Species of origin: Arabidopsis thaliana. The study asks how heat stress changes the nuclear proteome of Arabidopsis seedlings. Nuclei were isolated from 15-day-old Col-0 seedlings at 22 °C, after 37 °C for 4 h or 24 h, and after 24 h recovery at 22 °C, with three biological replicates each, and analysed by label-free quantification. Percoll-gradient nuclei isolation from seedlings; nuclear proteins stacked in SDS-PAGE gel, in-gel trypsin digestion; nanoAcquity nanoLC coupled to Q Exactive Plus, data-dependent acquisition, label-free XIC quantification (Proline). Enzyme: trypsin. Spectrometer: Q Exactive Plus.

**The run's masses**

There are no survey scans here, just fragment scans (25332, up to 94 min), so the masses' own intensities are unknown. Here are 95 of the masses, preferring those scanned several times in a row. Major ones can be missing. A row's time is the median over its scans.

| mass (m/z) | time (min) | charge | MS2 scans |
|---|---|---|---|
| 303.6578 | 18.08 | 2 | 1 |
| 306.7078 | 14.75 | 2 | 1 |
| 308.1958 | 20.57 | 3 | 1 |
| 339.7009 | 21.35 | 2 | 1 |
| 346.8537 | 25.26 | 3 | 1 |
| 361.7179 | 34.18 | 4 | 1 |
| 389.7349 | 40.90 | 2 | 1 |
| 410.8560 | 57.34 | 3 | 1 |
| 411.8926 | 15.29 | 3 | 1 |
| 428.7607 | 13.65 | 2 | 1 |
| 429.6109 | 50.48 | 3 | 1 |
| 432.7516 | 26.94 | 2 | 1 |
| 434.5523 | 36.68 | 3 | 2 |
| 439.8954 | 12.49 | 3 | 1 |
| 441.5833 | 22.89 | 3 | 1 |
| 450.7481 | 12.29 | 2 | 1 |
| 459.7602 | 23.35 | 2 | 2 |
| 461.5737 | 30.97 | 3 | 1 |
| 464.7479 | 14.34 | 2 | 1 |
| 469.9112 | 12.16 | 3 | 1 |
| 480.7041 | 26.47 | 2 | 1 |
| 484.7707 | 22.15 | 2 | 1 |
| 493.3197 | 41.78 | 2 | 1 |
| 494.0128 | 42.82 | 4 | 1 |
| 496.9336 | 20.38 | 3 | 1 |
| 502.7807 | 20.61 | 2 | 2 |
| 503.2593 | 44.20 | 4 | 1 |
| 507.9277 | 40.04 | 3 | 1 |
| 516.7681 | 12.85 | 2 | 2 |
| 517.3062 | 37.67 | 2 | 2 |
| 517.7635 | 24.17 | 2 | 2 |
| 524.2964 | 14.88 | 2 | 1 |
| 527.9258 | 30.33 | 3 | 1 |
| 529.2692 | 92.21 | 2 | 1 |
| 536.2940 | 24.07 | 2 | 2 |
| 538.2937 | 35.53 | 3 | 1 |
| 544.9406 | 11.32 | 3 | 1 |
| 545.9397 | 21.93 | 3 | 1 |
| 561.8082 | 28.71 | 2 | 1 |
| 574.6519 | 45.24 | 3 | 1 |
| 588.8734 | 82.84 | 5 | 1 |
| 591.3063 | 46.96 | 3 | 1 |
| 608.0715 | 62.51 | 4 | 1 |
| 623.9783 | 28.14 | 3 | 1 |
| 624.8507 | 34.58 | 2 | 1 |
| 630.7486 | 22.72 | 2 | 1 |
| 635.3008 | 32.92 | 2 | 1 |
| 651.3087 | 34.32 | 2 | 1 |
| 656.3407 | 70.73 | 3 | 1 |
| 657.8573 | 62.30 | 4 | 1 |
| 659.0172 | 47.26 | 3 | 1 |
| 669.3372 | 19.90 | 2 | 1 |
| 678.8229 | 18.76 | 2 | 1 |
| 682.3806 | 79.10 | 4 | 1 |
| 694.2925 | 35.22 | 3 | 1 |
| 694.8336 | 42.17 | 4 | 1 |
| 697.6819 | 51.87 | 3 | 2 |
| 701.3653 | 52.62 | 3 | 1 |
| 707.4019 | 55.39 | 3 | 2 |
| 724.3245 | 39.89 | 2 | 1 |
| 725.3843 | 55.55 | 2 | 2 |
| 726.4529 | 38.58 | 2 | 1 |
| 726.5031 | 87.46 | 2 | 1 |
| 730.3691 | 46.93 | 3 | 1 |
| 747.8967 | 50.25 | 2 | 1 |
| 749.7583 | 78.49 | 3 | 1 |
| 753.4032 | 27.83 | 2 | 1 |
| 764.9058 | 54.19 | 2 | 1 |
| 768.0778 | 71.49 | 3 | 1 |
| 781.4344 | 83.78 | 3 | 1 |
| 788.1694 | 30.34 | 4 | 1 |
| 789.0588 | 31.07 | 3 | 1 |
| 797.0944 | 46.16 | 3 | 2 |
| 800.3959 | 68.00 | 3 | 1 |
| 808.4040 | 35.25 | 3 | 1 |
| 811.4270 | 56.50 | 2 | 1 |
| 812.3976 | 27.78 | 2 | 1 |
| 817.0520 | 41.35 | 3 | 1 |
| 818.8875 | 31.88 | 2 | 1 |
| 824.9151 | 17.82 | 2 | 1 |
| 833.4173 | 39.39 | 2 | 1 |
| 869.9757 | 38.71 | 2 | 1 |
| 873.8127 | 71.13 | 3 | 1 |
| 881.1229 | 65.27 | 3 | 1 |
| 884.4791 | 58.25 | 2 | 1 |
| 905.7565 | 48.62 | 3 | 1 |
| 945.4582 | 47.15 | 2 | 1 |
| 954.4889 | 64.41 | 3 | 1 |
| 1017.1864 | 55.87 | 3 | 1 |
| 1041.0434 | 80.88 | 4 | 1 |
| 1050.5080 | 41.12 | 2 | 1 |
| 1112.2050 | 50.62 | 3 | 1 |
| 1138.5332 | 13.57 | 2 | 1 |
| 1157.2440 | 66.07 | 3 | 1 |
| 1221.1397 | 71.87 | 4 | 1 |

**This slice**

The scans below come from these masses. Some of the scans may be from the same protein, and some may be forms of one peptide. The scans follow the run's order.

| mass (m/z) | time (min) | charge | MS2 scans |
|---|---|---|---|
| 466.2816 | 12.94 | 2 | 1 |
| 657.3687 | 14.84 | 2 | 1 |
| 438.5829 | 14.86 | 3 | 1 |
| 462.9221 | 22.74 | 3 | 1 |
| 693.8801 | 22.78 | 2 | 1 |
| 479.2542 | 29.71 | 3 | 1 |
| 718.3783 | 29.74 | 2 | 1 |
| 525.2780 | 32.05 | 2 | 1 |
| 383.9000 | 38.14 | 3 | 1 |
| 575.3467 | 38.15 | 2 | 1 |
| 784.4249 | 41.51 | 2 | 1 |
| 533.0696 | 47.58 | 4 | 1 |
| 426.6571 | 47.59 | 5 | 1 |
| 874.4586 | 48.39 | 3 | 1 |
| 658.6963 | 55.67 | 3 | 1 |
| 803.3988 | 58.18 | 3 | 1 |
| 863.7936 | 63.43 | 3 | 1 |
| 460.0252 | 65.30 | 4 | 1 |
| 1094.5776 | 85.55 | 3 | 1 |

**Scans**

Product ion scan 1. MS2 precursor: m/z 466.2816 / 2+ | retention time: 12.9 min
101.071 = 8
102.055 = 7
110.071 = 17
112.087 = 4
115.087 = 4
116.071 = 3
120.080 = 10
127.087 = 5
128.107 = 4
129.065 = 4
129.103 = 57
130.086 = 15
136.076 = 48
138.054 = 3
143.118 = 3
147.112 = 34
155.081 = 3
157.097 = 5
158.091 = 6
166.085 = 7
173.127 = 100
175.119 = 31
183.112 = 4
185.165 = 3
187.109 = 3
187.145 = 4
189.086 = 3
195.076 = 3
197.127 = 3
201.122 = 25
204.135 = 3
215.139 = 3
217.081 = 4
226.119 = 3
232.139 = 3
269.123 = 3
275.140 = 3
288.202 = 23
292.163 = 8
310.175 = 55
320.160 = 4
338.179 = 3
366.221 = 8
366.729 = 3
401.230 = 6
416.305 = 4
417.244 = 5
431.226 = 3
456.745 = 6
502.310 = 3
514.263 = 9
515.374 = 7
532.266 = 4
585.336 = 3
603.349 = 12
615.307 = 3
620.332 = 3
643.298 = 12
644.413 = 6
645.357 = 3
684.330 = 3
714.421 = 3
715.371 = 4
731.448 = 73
Peptide call: TVSEVLRK [secure, 99%]
From: Ribonuclease J (RNJ, Q84W56)
Annotated peaks: [(102.055, "imm. E"), (112.087, "imm. R-NH3"), (129.103, "y1-H2O+"), (130.086, "y1-NH3+"), (147.112, "y1+"), (173.127, "a2+"), (183.112, "b2-H2O+"), (201.122, "b2+"), (366.221, "y6++"), (416.305, "y3+"), (515.374, "y4+"), (644.413, "y5+"), (714.421, "y6-NH3+"), (731.448, "y6+")]

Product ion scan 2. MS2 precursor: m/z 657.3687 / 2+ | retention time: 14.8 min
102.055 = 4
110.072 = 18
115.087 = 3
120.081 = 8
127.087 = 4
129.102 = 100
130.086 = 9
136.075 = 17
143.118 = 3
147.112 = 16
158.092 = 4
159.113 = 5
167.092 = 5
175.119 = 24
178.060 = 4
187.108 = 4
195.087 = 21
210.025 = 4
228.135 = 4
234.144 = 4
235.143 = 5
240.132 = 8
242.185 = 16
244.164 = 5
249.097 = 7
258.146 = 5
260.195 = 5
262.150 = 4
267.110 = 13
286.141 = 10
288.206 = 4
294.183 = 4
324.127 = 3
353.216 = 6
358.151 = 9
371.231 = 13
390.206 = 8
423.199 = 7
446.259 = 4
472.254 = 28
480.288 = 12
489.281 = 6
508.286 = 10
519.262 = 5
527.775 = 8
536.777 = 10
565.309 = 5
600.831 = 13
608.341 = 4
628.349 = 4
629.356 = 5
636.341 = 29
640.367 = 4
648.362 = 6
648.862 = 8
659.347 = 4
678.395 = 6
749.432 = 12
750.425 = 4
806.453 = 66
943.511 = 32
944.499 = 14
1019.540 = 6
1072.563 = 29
Peptide call: LKEHGIFVQSR [secure, 99%]
From: Ribonuclease J (RNJ, Q84W56)
Annotated peaks: [(102.055, "imm. E"), (110.072, "imm. H"), (120.081, "imm. F"), (158.092, "y1-NH3+"), (167.092, "internal HG-CO"), (175.119, "y1+"), (195.087, "internal HG"), (228.135, "internal VQ"), (240.132, "internal KE-H2O"), (242.185, "b2+"), (249.097, "internal EH-H2O"), (258.146, "internal KE"), (262.150, "y2+"), (267.110, "internal EH"), (324.127, "internal EHG"), (353.216, "b3-H2O+"), (371.231, "b3+"), (390.206, "y3+"), (472.254, "y8++"), (489.281, "y4+"), (508.286, "b4+"), (527.775, "y9-H2O++"), (536.777, "y9++"), (565.309, "b5+"), (600.831, "y10++"), (636.341, "y5+"), (648.362, "parent-H2O++"), (648.862, "parent-NH3++"), (678.395, "b6+"), (749.432, "y6+"), (806.453, "y7+"), (943.511, "y8+"), (1072.563, "y9+")]

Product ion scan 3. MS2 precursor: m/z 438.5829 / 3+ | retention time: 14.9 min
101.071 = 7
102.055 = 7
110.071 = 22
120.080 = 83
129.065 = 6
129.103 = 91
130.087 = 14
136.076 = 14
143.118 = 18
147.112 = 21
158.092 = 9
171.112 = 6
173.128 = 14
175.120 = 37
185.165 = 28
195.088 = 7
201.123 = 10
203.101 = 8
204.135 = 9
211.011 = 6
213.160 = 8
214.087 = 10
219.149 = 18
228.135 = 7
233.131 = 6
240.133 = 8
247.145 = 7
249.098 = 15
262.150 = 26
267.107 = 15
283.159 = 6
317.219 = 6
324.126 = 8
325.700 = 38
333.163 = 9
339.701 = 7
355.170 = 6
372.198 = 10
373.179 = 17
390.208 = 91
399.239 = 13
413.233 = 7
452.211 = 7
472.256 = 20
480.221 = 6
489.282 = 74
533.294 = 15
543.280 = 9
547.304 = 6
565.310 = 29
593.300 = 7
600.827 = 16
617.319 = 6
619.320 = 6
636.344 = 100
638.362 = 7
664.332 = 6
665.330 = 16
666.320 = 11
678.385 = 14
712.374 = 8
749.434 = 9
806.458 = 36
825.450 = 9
Same neutral mass as scan 2, in a different charge state and at about the same time. The peaks in common include that scan's y2+, y3+, y4+, y5+, y6+, y7+, y8++ and y10++.
Peptide call: LKEHGIFVQSR [secure, 99%]
From: Ribonuclease J (RNJ, Q84W56)
Annotated peaks: [(101.071, "imm. Q"), (102.055, "imm. E"), (110.071, "imm. H"), (120.080, "imm. F"), (143.118, "internal GI-CO"), (158.092, "y1-NH3+"), (171.112, "internal GI"), (175.120, "y1+"), (195.088, "internal HG"), (219.149, "internal FV-CO"), (228.135, "internal VQ"), (247.145, "internal FV"), (249.098, "internal EH-H2O"), (262.150, "y2+"), (267.107, "internal EH"), (283.159, "b5++"), (339.701, "b6++"), (372.198, "y3-H2O+"), (373.179, "y3-NH3+"), (390.208, "y3+"), (413.233, "b7++"), (472.256, "y8++"), (489.282, "y4+"), (547.304, "b5-H2O+"), (565.310, "b5+"), (600.827, "y10++"), (619.320, "y5-NH3+"), (636.344, "y5+"), (678.385, "b6+"), (749.434, "y6+"), (806.458, "y7+"), (825.450, "b7+")]

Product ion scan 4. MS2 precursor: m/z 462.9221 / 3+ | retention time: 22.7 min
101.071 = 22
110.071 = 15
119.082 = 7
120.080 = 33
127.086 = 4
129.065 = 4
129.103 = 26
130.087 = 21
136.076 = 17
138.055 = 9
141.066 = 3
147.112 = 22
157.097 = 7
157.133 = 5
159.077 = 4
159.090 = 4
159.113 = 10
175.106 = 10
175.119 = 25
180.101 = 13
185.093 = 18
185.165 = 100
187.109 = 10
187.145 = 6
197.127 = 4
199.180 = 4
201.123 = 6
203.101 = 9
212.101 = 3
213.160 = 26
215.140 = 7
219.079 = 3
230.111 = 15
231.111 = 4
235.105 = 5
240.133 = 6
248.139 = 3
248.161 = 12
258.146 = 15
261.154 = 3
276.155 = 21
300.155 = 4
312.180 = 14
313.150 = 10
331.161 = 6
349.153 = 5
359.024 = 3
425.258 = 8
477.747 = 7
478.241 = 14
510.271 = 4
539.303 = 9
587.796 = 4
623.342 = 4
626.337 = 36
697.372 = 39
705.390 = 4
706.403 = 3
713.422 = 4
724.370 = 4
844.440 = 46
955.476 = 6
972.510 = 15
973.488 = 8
Peptide call: VITTQFASNIHR [secure, 99%]
From: Ribonuclease J (RNJ, Q84W56)
Annotated peaks: [(101.071, "imm. Q"), (110.071, "imm. H"), (120.080, "imm. F"), (141.066, "internal AS-H2O"), (159.077, "internal AS"), (175.106, "internal TT-CO"), (175.119, "y1+"), (185.093, "internal TT-H2O"), (185.165, "a2+"), (187.145, "internal IT-CO"), (197.127, "internal IT-H2O"), (203.101, "internal TT"), (212.101, "internal TQ-H2O"), (213.160, "b2+"), (215.140, "internal IT"), (230.111, "internal TQ"), (312.180, "y2+"), (313.150, "internal TTQ-H2O"), (331.161, "internal TTQ"), (425.258, "y3+"), (477.747, "y8-H2O++"), (478.241, "y8-NH3++"), (539.303, "y4+"), (587.796, "y10++"), (626.337, "y5+"), (697.372, "y6+"), (844.440, "y7+"), (955.476, "y8-NH3+"), (972.510, "y8+")]

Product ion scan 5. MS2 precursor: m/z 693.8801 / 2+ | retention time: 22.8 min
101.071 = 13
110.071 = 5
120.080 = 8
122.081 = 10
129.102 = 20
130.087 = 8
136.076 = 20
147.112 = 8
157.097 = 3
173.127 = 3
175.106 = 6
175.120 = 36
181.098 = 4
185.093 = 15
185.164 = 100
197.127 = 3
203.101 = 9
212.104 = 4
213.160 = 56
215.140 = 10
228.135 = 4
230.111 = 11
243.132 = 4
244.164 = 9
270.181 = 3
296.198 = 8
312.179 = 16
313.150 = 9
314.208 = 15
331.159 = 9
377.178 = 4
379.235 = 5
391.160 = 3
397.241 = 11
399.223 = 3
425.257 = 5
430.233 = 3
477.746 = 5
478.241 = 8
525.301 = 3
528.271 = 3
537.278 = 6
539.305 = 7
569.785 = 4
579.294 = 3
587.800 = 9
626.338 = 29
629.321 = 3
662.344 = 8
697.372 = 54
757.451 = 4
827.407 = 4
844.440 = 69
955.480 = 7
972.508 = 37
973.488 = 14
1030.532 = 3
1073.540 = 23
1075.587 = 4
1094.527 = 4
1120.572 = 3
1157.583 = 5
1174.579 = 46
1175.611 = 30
Same neutral mass as scan 4, in a different charge state and at about the same time. The peaks in common include that scan's y2+, y3+, y4+, y5+, y6+, y7+, y8+ and y10++.
Peptide call: VITTQFASNIHR [secure, 99%]
From: Ribonuclease J (RNJ, Q84W56)
Annotated peaks: [(101.071, "imm. Q"), (110.071, "imm. H"), (120.080, "imm. F"), (175.106, "internal TT-CO"), (175.120, "y1+"), (185.093, "internal TT-H2O"), (185.164, "a2+"), (197.127, "internal IT-H2O"), (203.101, "internal TT"), (212.104, "internal TQ-H2O"), (213.160, "b2+"), (215.140, "internal IT"), (228.135, "internal NI"), (230.111, "internal TQ"), (296.198, "b3-H2O+"), (312.179, "y2+"), (313.150, "internal TTQ-H2O"), (314.208, "b3+"), (331.159, "internal TTQ"), (397.241, "b4-H2O+"), (425.257, "y3+"), (477.746, "y8-H2O++"), (478.241, "y8-NH3++"), (525.301, "b5-H2O+"), (528.271, "y9-H2O++"), (537.278, "y9++"), (539.305, "y4+"), (579.294, "y10-NH3++"), (587.800, "y10++"), (626.338, "y5+"), (697.372, "y6+"), (827.407, "y7-NH3+"), (844.440, "y7+"), (955.480, "y8-NH3+"), (972.508, "y8+"), (1073.540, "y9+"), (1075.587, "b10+"), (1157.583, "y10-NH3+"), (1174.579, "y10+")]

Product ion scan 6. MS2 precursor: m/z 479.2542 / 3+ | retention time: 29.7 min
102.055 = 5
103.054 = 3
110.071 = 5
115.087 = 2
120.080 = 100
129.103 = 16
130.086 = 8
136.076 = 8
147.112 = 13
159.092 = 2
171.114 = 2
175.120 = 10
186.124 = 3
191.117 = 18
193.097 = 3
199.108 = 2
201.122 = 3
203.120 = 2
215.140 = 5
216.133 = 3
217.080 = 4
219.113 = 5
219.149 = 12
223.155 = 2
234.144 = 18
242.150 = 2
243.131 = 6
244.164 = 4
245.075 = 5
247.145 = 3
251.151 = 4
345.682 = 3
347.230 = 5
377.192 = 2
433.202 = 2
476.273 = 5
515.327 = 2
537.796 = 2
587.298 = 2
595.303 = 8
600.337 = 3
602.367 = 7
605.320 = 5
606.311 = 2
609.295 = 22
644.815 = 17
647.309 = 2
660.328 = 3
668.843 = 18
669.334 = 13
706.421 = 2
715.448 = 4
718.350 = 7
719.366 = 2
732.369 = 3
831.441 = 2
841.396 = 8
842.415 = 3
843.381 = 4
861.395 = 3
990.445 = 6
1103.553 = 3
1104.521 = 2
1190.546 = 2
Peptide call: VFDREALEELSK [secure, 99%]
From: Ribonuclease J (RNJ, Q84W56)
Annotated peaks: [(102.055, "imm. E"), (120.080, "imm. F"), (129.103, "y1-H2O+"), (130.086, "y1-NH3+"), (147.112, "y1+"), (201.122, "internal LS"), (216.133, "y2-H2O+"), (219.149, "a2+"), (234.144, "y2+"), (247.145, "b2+"), (347.230, "y3+"), (476.273, "y4+"), (537.796, "y9++"), (587.298, "y5-H2O+"), (595.303, "y10++"), (605.320, "y5+"), (647.309, "b5+"), (660.328, "y11-NH3++"), (668.843, "y11++"), (718.350, "b6+"), (831.441, "b7+")]

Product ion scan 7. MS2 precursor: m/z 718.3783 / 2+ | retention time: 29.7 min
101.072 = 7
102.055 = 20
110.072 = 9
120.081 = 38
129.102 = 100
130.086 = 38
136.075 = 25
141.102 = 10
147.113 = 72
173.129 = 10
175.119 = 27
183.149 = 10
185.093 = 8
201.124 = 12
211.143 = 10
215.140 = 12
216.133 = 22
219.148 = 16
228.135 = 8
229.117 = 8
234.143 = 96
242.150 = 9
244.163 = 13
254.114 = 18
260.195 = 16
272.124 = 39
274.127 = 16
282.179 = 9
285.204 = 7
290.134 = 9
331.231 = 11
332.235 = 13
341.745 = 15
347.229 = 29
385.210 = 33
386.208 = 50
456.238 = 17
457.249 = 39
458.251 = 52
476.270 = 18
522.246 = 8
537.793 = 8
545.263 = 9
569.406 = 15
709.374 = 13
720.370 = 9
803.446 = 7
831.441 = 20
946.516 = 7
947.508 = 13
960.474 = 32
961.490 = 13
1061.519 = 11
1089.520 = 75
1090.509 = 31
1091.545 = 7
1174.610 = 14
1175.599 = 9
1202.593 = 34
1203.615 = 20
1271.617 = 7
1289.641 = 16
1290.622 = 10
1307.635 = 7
The same neutral mass as scan 6, at another charge and at about the same time. Recurring here: that scan's b7+, y1+, y2+, y3+, y4+ and y9++.
Peptide call: VFDREALEELSK [secure, 99%]
From: Ribonuclease J (RNJ, Q84W56)
Annotated peaks: [(102.055, "imm. E"), (120.081, "imm. F"), (129.102, "y1-H2O+"), (130.086, "y1-NH3+"), (147.113, "y1+"), (173.129, "internal LS-CO"), (201.124, "internal LS"), (216.133, "y2-H2O+"), (219.148, "a2+"), (234.143, "y2+"), (347.229, "y3+"), (386.208, "y7-H2O++"), (476.270, "y4+"), (537.793, "y9++"), (545.263, "b9++"), (709.374, "parent-H2O++"), (803.446, "a7+"), (831.441, "b7+"), (960.474, "b8+"), (1061.519, "a9+"), (1089.520, "b9+"), (1174.610, "a10+"), (1202.593, "b10+"), (1271.617, "b11-H2O+"), (1289.641, "b11+")]

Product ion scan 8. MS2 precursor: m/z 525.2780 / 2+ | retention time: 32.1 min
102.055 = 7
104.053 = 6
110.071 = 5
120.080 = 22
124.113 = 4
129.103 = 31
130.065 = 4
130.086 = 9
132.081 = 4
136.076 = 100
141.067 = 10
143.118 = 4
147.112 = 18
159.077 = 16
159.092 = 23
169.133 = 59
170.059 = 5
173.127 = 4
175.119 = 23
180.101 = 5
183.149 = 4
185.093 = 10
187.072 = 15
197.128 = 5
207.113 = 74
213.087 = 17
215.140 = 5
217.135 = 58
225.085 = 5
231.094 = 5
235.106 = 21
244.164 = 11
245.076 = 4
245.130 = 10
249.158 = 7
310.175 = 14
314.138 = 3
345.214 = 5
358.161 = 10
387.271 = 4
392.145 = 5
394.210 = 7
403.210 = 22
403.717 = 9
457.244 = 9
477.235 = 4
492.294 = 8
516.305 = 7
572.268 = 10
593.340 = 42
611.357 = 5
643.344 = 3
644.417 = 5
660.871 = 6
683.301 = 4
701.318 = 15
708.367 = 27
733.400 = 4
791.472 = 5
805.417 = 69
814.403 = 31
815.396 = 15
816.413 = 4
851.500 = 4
Peptide call: IMPDTGFIR [secure, 99%]
From: Ribonuclease J (RNJ, Q84W56)
Annotated peaks: [(104.053, "imm. M"), (120.080, "imm. F"), (175.119, "y1+"), (217.135, "a2+"), (245.130, "b2+"), (394.210, "y7-H2O++"), (403.210, "y7++"), (492.294, "y4+"), (593.340, "y5+"), (708.367, "y6+"), (805.417, "y7+")]

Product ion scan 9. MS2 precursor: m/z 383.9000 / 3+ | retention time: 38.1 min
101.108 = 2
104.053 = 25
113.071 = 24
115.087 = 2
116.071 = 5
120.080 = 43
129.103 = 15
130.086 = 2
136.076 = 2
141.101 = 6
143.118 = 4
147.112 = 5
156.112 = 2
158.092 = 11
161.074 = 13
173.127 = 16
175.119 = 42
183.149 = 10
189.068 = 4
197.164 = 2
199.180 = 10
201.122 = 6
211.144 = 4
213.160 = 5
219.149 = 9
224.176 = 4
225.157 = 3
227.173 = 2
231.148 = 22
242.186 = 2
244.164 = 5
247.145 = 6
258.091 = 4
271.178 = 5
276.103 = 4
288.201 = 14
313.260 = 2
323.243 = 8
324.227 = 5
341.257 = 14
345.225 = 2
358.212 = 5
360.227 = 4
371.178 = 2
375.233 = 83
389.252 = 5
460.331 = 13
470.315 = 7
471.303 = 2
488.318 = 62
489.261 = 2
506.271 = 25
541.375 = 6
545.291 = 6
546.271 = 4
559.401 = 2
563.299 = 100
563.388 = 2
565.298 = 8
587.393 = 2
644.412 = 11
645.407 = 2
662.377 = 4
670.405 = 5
Peptide call: KLVFVGMSLR [secure, 99%]
From: Ribonuclease J (RNJ, Q84W56)
Annotated peaks: [(101.108, "a1+"), (104.053, "imm. M"), (120.080, "imm. F"), (158.092, "y1-NH3+"), (161.074, "internal GM-CO"), (173.127, "internal SL-CO"), (175.119, "y1+"), (189.068, "internal GM"), (201.122, "internal SL"), (213.160, "internal LV"), (219.149, "internal VF-CO"), (224.176, "b2-H2O+"), (225.157, "b2-NH3+"), (242.186, "b2+"), (247.145, "internal VF"), (258.091, "internal GMS-H2O"), (271.178, "y2-NH3+"), (276.103, "internal GMS"), (288.201, "y2+"), (313.260, "a3+"), (323.243, "b3-H2O+"), (324.227, "b3-NH3+"), (341.257, "b3+"), (358.212, "y3-NH3+"), (360.227, "internal LVF"), (375.233, "y3+"), (460.331, "a4+"), (470.315, "b4-H2O+"), (471.303, "b4-NH3+"), (488.318, "b4+"), (506.271, "y4+"), (545.291, "y5-H2O+"), (546.271, "y5-NH3+"), (563.299, "y5+"), (587.393, "b5+"), (644.412, "b6+"), (662.377, "y6+")]

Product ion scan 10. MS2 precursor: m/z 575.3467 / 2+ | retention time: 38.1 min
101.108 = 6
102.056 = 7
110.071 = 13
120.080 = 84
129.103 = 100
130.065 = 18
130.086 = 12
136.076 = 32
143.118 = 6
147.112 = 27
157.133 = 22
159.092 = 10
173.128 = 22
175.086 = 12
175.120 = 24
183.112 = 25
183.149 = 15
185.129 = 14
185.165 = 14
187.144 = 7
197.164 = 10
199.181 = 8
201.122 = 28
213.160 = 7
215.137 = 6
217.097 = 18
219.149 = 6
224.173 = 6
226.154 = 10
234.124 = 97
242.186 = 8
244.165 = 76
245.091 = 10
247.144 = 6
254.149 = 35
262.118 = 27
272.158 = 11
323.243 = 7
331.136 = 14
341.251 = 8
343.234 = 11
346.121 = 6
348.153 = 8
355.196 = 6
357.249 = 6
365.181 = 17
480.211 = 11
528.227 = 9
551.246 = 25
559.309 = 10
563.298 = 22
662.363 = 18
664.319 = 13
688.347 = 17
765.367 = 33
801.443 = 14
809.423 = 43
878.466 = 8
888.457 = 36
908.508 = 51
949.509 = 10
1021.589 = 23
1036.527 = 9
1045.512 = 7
The same neutral mass as scan 9, in a different charge state and at about the same time. The peaks in common include scan 9's b2+, b3+, y1+, y5+ and y6+.
Peptide call: KLVFVGMSLR [secure, 99%]
From: Ribonuclease J (RNJ, Q84W56)
Annotated peaks: [(101.108, "a1+"), (120.080, "imm. F"), (175.120, "y1+"), (224.173, "b2-H2O+"), (242.186, "b2+"), (323.243, "b3-H2O+"), (341.251, "b3+"), (563.298, "y5+"), (662.363, "y6+"), (809.423, "y7+"), (908.508, "y8+"), (1021.589, "y9+")]

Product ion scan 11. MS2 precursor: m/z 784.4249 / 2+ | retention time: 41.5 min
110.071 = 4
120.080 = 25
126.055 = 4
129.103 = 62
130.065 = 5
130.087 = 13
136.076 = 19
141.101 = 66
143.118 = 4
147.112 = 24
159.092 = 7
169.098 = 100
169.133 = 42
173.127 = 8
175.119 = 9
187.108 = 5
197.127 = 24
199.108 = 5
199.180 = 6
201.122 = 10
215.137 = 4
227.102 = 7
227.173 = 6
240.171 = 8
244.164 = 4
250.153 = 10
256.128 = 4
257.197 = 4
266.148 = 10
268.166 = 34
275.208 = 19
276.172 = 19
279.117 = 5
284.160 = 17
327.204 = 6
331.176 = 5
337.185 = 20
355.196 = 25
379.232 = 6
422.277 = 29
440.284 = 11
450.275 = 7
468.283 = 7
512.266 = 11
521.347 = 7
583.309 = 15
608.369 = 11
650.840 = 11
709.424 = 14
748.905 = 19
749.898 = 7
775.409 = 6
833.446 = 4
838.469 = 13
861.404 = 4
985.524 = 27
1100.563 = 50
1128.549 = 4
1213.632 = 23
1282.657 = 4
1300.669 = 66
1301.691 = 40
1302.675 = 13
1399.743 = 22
Peptide call: APVSLDFETSVFKK [secure, 99%]
From: Ketol-acid reductoisomerase, chloroplastic (At3g58610, Q05758)
Annotated peaks: [(120.080, "imm. F"), (129.103, "y1-H2O+"), (130.087, "y1-NH3+"), (141.101, "a2+"), (147.112, "y1+"), (169.098, "b2+"), (169.133, "internal PV-CO"), (173.127, "internal SL-CO"), (187.108, "internal VS"), (197.127, "internal PV"), (201.122, "internal SL"), (240.171, "a3+"), (250.153, "b3-H2O+"), (257.197, "y2-H2O+"), (266.148, "internal PVS-H2O"), (268.166, "b3+"), (275.208, "y2+"), (276.172, "internal FK"), (284.160, "internal PVS"), (327.204, "a4+"), (337.185, "b4-H2O+"), (355.196, "b4+"), (422.277, "y3+"), (440.284, "a5+"), (450.275, "b5-H2O+"), (468.283, "b5+"), (521.347, "y4+"), (583.309, "b6+"), (608.369, "y5+"), (650.840, "y11++"), (709.424, "y6+"), (748.905, "y13++"), (775.409, "parent-H2O++"), (838.469, "y7+"), (985.524, "y8+"), (1100.563, "y9+"), (1128.549, "b11-H2O+"), (1213.632, "y10+"), (1282.657, "y11-H2O+"), (1300.669, "y11+"), (1399.743, "y12+")]

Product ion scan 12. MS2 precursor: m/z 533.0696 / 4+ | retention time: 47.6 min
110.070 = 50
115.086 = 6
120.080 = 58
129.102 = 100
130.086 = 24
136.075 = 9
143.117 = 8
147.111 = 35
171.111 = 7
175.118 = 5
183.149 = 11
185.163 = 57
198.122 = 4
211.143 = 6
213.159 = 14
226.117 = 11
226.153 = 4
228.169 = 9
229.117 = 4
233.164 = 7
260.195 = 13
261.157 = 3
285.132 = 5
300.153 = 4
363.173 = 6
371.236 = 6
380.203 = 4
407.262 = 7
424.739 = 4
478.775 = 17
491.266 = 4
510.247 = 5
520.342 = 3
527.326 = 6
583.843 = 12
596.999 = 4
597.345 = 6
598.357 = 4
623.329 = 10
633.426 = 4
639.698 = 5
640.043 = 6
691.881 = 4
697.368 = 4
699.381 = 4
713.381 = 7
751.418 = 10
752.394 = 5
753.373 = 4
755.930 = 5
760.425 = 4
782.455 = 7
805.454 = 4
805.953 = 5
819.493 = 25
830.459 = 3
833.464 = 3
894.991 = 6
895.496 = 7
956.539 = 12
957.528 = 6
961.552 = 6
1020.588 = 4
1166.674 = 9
Peptide call: IVKPQHFLPIHGELLFLK [secure, 99%]
From: Ribonuclease J (RNJ, Q84W56)
Annotated peaks: [(110.070, "imm. H"), (120.080, "imm. F"), (129.102, "y1-H2O+"), (130.086, "y1-NH3+"), (147.111, "y1+"), (185.163, "a2+"), (198.122, "internal PQ-CO"), (211.143, "b4-NH3++"), (213.159, "b2+"), (226.117, "internal PQ"), (226.153, "internal KP"), (228.169, "internal VK"), (233.164, "internal FL-CO"), (260.195, "y2+"), (261.157, "internal FL"), (285.132, "internal HF"), (300.153, "internal GEL"), (363.173, "internal PQH"), (407.262, "y3+"), (478.775, "y8++"), (491.266, "internal KPQH"), (520.342, "y4+"), (583.843, "y10++"), (596.999, "y15+++"), (633.426, "y5+"), (639.698, "y16+++"), (782.455, "y13++"), (805.454, "b14++"), (805.953, "b14++ iso1"), (819.493, "y7+"), (833.464, "b7-NH3+"), (894.991, "y15++"), (895.496, "y15++ iso1"), (956.539, "y8+"), (1166.674, "y10+")]

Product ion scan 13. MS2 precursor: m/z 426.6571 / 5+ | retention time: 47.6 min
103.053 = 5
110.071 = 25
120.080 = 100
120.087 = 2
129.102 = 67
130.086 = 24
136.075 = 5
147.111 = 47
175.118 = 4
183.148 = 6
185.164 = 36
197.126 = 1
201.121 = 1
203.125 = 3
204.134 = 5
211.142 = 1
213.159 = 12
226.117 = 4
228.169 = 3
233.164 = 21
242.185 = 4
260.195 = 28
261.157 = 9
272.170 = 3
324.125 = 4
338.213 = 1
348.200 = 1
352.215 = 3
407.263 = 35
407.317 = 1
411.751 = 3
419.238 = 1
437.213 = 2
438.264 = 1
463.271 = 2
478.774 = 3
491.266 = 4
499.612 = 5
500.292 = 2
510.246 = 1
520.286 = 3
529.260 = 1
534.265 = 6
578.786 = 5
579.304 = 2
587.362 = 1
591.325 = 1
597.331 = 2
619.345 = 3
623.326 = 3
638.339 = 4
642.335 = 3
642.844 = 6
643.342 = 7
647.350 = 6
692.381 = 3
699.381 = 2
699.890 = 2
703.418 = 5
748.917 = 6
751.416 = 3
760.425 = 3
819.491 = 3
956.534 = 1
The same neutral mass as scan 12, in a different charge state and at about the same time. Shared peaks include that scan's b2+, y1+, y2+, y3+, y7+, y8+ and y8++.
Peptide call: IVKPQHFLPIHGELLFLK [probable, 90%]
From: Ribonuclease J (RNJ, Q84W56)
Annotated peaks: [(110.071, "imm. H"), (120.080, "imm. F"), (129.102, "y1-H2O+"), (130.086, "y1-NH3+"), (147.111, "y1+"), (185.164, "a2+"), (204.134, "y3++"), (211.142, "b4-NH3++"), (213.159, "b2+"), (226.117, "internal PQ"), (228.169, "internal VK"), (233.164, "internal FL-CO"), (242.185, "y2-H2O+"), (260.195, "y2+"), (261.157, "internal FL"), (324.125, "internal HGE"), (348.200, "internal PIH"), (352.215, "b6++"), (407.263, "y3+"), (437.213, "internal IHGE"), (478.774, "y8++"), (491.266, "internal KPQH"), (499.612, "b13+++"), (510.246, "internal PQHF"), (534.265, "internal PIHGE"), (587.362, "b10++"), (623.326, "internal PQHFL"), (647.350, "internal PIHGEL"), (703.418, "b6+"), (748.917, "b13++"), (819.491, "y7+"), (956.534, "y8+")]

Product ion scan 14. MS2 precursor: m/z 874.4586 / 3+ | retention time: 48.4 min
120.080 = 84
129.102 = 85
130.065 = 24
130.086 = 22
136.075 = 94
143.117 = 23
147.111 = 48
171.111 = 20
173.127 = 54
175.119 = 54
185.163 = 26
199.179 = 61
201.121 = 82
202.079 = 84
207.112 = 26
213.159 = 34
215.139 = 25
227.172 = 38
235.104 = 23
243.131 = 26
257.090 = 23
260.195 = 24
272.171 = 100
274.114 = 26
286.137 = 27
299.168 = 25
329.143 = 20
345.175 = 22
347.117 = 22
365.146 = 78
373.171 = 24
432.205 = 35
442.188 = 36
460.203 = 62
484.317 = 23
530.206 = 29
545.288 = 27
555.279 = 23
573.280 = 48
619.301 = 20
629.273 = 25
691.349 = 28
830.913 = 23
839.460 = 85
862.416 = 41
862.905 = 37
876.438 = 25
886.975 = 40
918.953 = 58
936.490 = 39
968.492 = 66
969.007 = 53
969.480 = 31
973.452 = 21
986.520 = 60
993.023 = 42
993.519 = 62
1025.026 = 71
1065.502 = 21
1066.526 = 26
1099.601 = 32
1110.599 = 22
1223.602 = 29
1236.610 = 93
Peptide call: ISSDGIIVLSM(+15.99)EIM(+15.99)RPGVSENTLK [probable, 90%]
From: Ribonuclease J (RNJ, Q84W56)
Annotated peaks: [(129.102, "y1-H2O+"), (130.086, "y1-NH3+"), (147.111, "y1+"), (173.127, "a2+"), (201.121, "b2+"), (260.195, "y2+"), (286.137, "internal DGI"), (347.117, "internal SSDG"), (373.171, "internal SDGI"), (432.205, "a5+"), (442.188, "b5-H2O+"), (460.203, "b5+"), (545.288, "a6+"), (555.279, "b6-H2O+"), (573.280, "b6+"), (691.349, "y6+"), (830.913, "b15-NH3++"), (862.416, "y15++"), (918.953, "y16++"), (936.490, "y17-CH4SO++"), (968.492, "y17++"), (1025.026, "y18++"), (1065.502, "b20-NH3++")]

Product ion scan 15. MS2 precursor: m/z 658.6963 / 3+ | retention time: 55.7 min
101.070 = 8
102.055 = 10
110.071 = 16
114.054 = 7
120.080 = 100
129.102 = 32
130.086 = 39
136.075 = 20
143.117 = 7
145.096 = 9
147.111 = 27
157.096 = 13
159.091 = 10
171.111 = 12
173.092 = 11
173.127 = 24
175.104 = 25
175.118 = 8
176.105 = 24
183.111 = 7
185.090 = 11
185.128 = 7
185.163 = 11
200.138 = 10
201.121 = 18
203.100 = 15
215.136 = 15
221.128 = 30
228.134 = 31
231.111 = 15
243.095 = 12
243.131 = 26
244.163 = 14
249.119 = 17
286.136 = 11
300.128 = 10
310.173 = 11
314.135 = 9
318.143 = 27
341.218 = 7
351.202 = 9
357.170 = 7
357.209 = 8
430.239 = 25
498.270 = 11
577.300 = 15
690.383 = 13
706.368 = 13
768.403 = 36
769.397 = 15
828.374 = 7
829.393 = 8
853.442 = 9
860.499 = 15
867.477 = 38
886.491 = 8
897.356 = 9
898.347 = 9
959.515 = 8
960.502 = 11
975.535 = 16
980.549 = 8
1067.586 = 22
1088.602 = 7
Peptide call: TTTALAIAHQLFGPELYK [probable, 90%]
From: Replication factor C subunit 4 (RFC4, Q93ZX1)
Annotated peaks: [(101.070, "imm. Q"), (102.055, "imm. E"), (110.071, "imm. H"), (120.080, "imm. F"), (129.102, "y1-H2O+"), (130.086, "y1-NH3+"), (136.075, "imm. Y"), (147.111, "y1+"), (175.104, "a2+"), (185.090, "b2-H2O+"), (203.100, "b2+"), (286.136, "b3-H2O+"), (310.173, "y2+"), (357.170, "b4-H2O+"), (357.209, "internal TALA"), (706.368, "y6+"), (853.442, "y7+"), (886.491, "y16++")]

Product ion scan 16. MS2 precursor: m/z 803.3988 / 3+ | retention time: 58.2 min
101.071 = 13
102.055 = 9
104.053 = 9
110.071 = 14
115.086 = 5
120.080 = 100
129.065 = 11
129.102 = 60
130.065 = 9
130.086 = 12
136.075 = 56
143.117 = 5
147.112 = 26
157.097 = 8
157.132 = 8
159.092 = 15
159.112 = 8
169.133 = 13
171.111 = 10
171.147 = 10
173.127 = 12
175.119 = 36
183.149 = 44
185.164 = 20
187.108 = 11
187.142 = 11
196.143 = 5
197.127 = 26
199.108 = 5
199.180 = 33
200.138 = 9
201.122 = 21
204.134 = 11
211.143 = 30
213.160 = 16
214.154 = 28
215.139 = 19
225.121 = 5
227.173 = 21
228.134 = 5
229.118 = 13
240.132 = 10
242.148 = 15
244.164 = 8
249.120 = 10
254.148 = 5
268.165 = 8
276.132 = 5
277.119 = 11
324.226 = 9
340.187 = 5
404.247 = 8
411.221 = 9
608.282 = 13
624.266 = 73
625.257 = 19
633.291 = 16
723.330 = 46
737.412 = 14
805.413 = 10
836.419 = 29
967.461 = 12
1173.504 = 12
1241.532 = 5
Peptide call: ILPIGGLGEIGM(+15.99)NC(+57.02)MLVGNYDR [probable, 90%]
From: Ribonuclease J (RNJ, Q84W56)
Annotated peaks: [(102.055, "imm. E"), (104.053, "imm. M"), (136.075, "imm. Y"), (175.119, "y1+"), (199.180, "a2+"), (227.173, "b2+"), (228.134, "internal IGG"), (268.165, "internal PIG"), (324.226, "b3+"), (624.266, "y5+"), (723.330, "y6+"), (836.419, "y7+"), (967.461, "y8+"), (1241.532, "y10+")]

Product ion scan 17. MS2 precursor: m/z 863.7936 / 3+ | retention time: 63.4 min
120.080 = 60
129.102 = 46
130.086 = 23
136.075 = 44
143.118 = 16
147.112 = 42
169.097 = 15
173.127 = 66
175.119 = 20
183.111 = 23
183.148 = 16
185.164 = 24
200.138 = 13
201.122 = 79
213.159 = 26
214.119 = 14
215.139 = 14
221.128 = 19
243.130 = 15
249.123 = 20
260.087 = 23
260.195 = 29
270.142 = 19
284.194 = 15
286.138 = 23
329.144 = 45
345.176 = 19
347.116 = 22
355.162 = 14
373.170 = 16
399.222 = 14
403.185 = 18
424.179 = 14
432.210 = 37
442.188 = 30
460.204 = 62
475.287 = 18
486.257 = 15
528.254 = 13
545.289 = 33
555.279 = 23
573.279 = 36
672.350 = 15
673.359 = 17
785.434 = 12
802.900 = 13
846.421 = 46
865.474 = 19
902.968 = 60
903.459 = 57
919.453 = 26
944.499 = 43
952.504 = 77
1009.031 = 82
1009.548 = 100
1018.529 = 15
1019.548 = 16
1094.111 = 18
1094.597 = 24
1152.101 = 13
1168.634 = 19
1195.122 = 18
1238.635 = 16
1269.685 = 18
Relative to scan 14, the neutral mass is about 32.00 Da lighter. Shared peaks include that scan's b2+, b5+, b6+, y1+ and y2+. Moved by the same mass, divided by the ion's charge: that scan's y15++ to 846.421, y16++ to 902.968, y17++ to 952.504, y18++ to 1009.031.
Peptide call: ISSDGIIVLSMEIMRPGVSENTLK [secure, 99%]
From: Ribonuclease J (RNJ, Q84W56)
Annotated peaks: [(129.102, "y1-H2O+"), (130.086, "y1-NH3+"), (147.112, "y1+"), (173.127, "a2+"), (183.111, "b2-H2O+"), (185.164, "internal IV-CO"), (201.122, "b2+"), (213.159, "internal IV"), (215.139, "internal TL"), (243.130, "internal EI"), (260.087, "internal SDG"), (260.195, "y2+"), (270.142, "b3-H2O+"), (284.194, "internal GII"), (286.138, "internal DGI"), (347.116, "internal SSDG"), (373.170, "internal SDGI"), (399.222, "internal DGII"), (403.185, "b4+"), (442.188, "b5-H2O+"), (460.204, "b5+"), (475.287, "y4+"), (545.289, "a6+"), (555.279, "b6-H2O+"), (573.279, "b6+"), (673.359, "y6-H2O+"), (785.434, "b8+"), (802.900, "y14++"), (846.421, "y15++"), (902.968, "y16++"), (944.499, "y9+"), (952.504, "y17++"), (1009.031, "y18++"), (1094.111, "y20++"), (1195.122, "y22++"), (1238.635, "y23++")]

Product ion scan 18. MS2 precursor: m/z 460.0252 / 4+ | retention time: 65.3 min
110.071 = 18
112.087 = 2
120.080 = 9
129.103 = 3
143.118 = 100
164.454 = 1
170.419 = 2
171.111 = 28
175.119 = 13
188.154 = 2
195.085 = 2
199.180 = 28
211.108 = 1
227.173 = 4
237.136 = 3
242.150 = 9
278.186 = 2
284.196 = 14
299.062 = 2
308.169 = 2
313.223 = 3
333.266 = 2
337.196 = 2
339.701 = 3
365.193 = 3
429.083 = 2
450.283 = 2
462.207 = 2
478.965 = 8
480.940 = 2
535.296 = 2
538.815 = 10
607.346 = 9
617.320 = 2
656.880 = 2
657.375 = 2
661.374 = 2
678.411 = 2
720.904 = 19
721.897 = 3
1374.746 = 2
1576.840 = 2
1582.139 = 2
Peptide call: GILLGAVHGIVESLFRR [secure, 99%]
From: Ketol-acid reductoisomerase, chloroplastic (At3g58610, Q05758)
Annotated peaks: [(110.071, "imm. H"), (112.087, "imm. R-NH3"), (120.080, "imm. F"), (143.118, "a2+"), (171.111, "b2+"), (175.119, "y1+"), (199.180, "internal IL-CO"), (227.173, "internal IL"), (237.136, "internal VH"), (242.150, "internal LGA"), (284.196, "b3+"), (339.701, "y5++"), (365.193, "internal GAVH"), (480.940, "y13+++"), (538.815, "y9++"), (607.346, "y10++"), (656.880, "y11++"), (661.374, "y5-NH3+"), (678.411, "y5+"), (720.904, "y13++")]

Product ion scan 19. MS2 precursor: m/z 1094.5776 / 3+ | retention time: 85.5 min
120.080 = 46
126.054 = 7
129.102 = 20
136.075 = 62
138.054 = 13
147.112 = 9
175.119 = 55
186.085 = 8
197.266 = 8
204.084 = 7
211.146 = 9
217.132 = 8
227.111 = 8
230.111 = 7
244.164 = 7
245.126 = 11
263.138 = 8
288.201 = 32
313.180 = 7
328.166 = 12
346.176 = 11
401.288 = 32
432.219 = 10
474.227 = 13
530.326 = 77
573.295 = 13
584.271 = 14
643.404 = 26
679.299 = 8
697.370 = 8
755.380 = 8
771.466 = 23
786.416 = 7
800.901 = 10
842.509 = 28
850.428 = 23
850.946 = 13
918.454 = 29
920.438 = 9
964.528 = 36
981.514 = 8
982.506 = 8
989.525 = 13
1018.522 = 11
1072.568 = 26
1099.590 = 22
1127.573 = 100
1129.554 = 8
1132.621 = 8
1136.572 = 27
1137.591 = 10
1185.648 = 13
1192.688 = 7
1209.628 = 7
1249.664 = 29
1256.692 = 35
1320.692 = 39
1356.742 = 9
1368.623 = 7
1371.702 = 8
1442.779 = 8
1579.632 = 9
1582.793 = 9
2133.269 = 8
Peptide call: SRPAGDLGPLYPFTAGVYVALM(+15.99)M(+15.99)AQIEILR [secure, 99%]
From: Ketol-acid reductoisomerase, chloroplastic (At3g58610, Q05758)
Annotated peaks: [(120.080, "imm. F"), (136.075, "imm. Y"), (175.119, "y1+"), (217.132, "internal PF-CO"), (227.111, "b2-NH3+"), (230.111, "internal TAG"), (245.126, "internal PF"), (263.138, "internal VY"), (288.201, "y2+"), (328.166, "internal PFT-H2O"), (346.176, "internal PFT"), (401.288, "y3+"), (530.326, "y4+"), (573.295, "internal PFTAGV"), (584.271, "b6+"), (643.404, "y5+"), (697.370, "b7+"), (771.466, "y6+"), (800.901, "b16++"), (842.509, "y7+"), (850.428, "b17++"), (964.528, "b10+"), (981.514, "b19++"), (989.525, "y8+"), (1072.568, "y9-CH4SO+"), (1127.573, "b11+"), (1136.572, "y9+"), (1249.664, "y10+"), (1256.692, "y11-CH4SO+"), (1320.692, "y11+"), (1371.702, "b13+"), (1582.793, "b16-H2O+")]

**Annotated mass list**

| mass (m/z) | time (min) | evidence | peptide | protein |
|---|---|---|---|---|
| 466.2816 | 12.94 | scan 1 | TVSEVLRK | RNJ |
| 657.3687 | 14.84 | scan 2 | LKEHGIFVQSR | RNJ |
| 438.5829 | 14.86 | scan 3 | LKEHGIFVQSR | RNJ |
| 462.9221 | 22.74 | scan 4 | VITTQFASNIHR | RNJ |
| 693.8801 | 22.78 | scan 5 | VITTQFASNIHR | RNJ |
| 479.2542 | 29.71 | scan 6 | VFDREALEELSK | RNJ |
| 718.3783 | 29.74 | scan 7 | VFDREALEELSK | RNJ |
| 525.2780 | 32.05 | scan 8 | IMPDTGFIR | RNJ |
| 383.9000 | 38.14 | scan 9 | KLVFVGMSLR | RNJ |
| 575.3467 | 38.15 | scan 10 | KLVFVGMSLR | RNJ |
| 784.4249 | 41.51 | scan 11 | APVSLDFETSVFKK | At3g58610 |
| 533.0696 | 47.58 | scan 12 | IVKPQHFLPIHGELLFLK | RNJ |
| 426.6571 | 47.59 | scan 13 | IVKPQHFLPIHGELLFLK | RNJ |
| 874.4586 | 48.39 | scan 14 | ISSDGIIVLSM(+15.99)EIM(+15.99)RPGVSENTLK | RNJ |
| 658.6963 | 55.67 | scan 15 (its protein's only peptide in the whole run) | TTTALAIAHQLFGPELYK | RFC4 (rests on one peptide) |
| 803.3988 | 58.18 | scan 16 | ILPIGGLGEIGM(+15.99)NC(+57.02)MLVGNYDR | RNJ |
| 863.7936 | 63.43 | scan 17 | ISSDGIIVLSMEIMRPGVSENTLK | RNJ |
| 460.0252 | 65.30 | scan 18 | GILLGAVHGIVESLFRR | At3g58610 |
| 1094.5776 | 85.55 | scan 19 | SRPAGDLGPLYPFTAGVYVALM(+15.99)M(+15.99)AQIEILR | At3g58610 |

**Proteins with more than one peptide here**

- Scans 1, 2, 3, 4, 5, 6, 7, 8, 9, 10, 12, 13, 14, 16 and 17: 9 peptides of Ribonuclease J (RNJ, Q84W56). These scans cover residues 112-133, 154-162, 211-221, 279-290, 330-341, 355-364, 484-501, 572-595 and 639-646 of its 911 residues.
- Scans 11, 18 and 19: 3 peptides of Ketol-acid reductoisomerase, chloroplastic (At3g58610, Q05758). These scans cover residues 76-89, 315-331 and 445-474 of its 591 residues.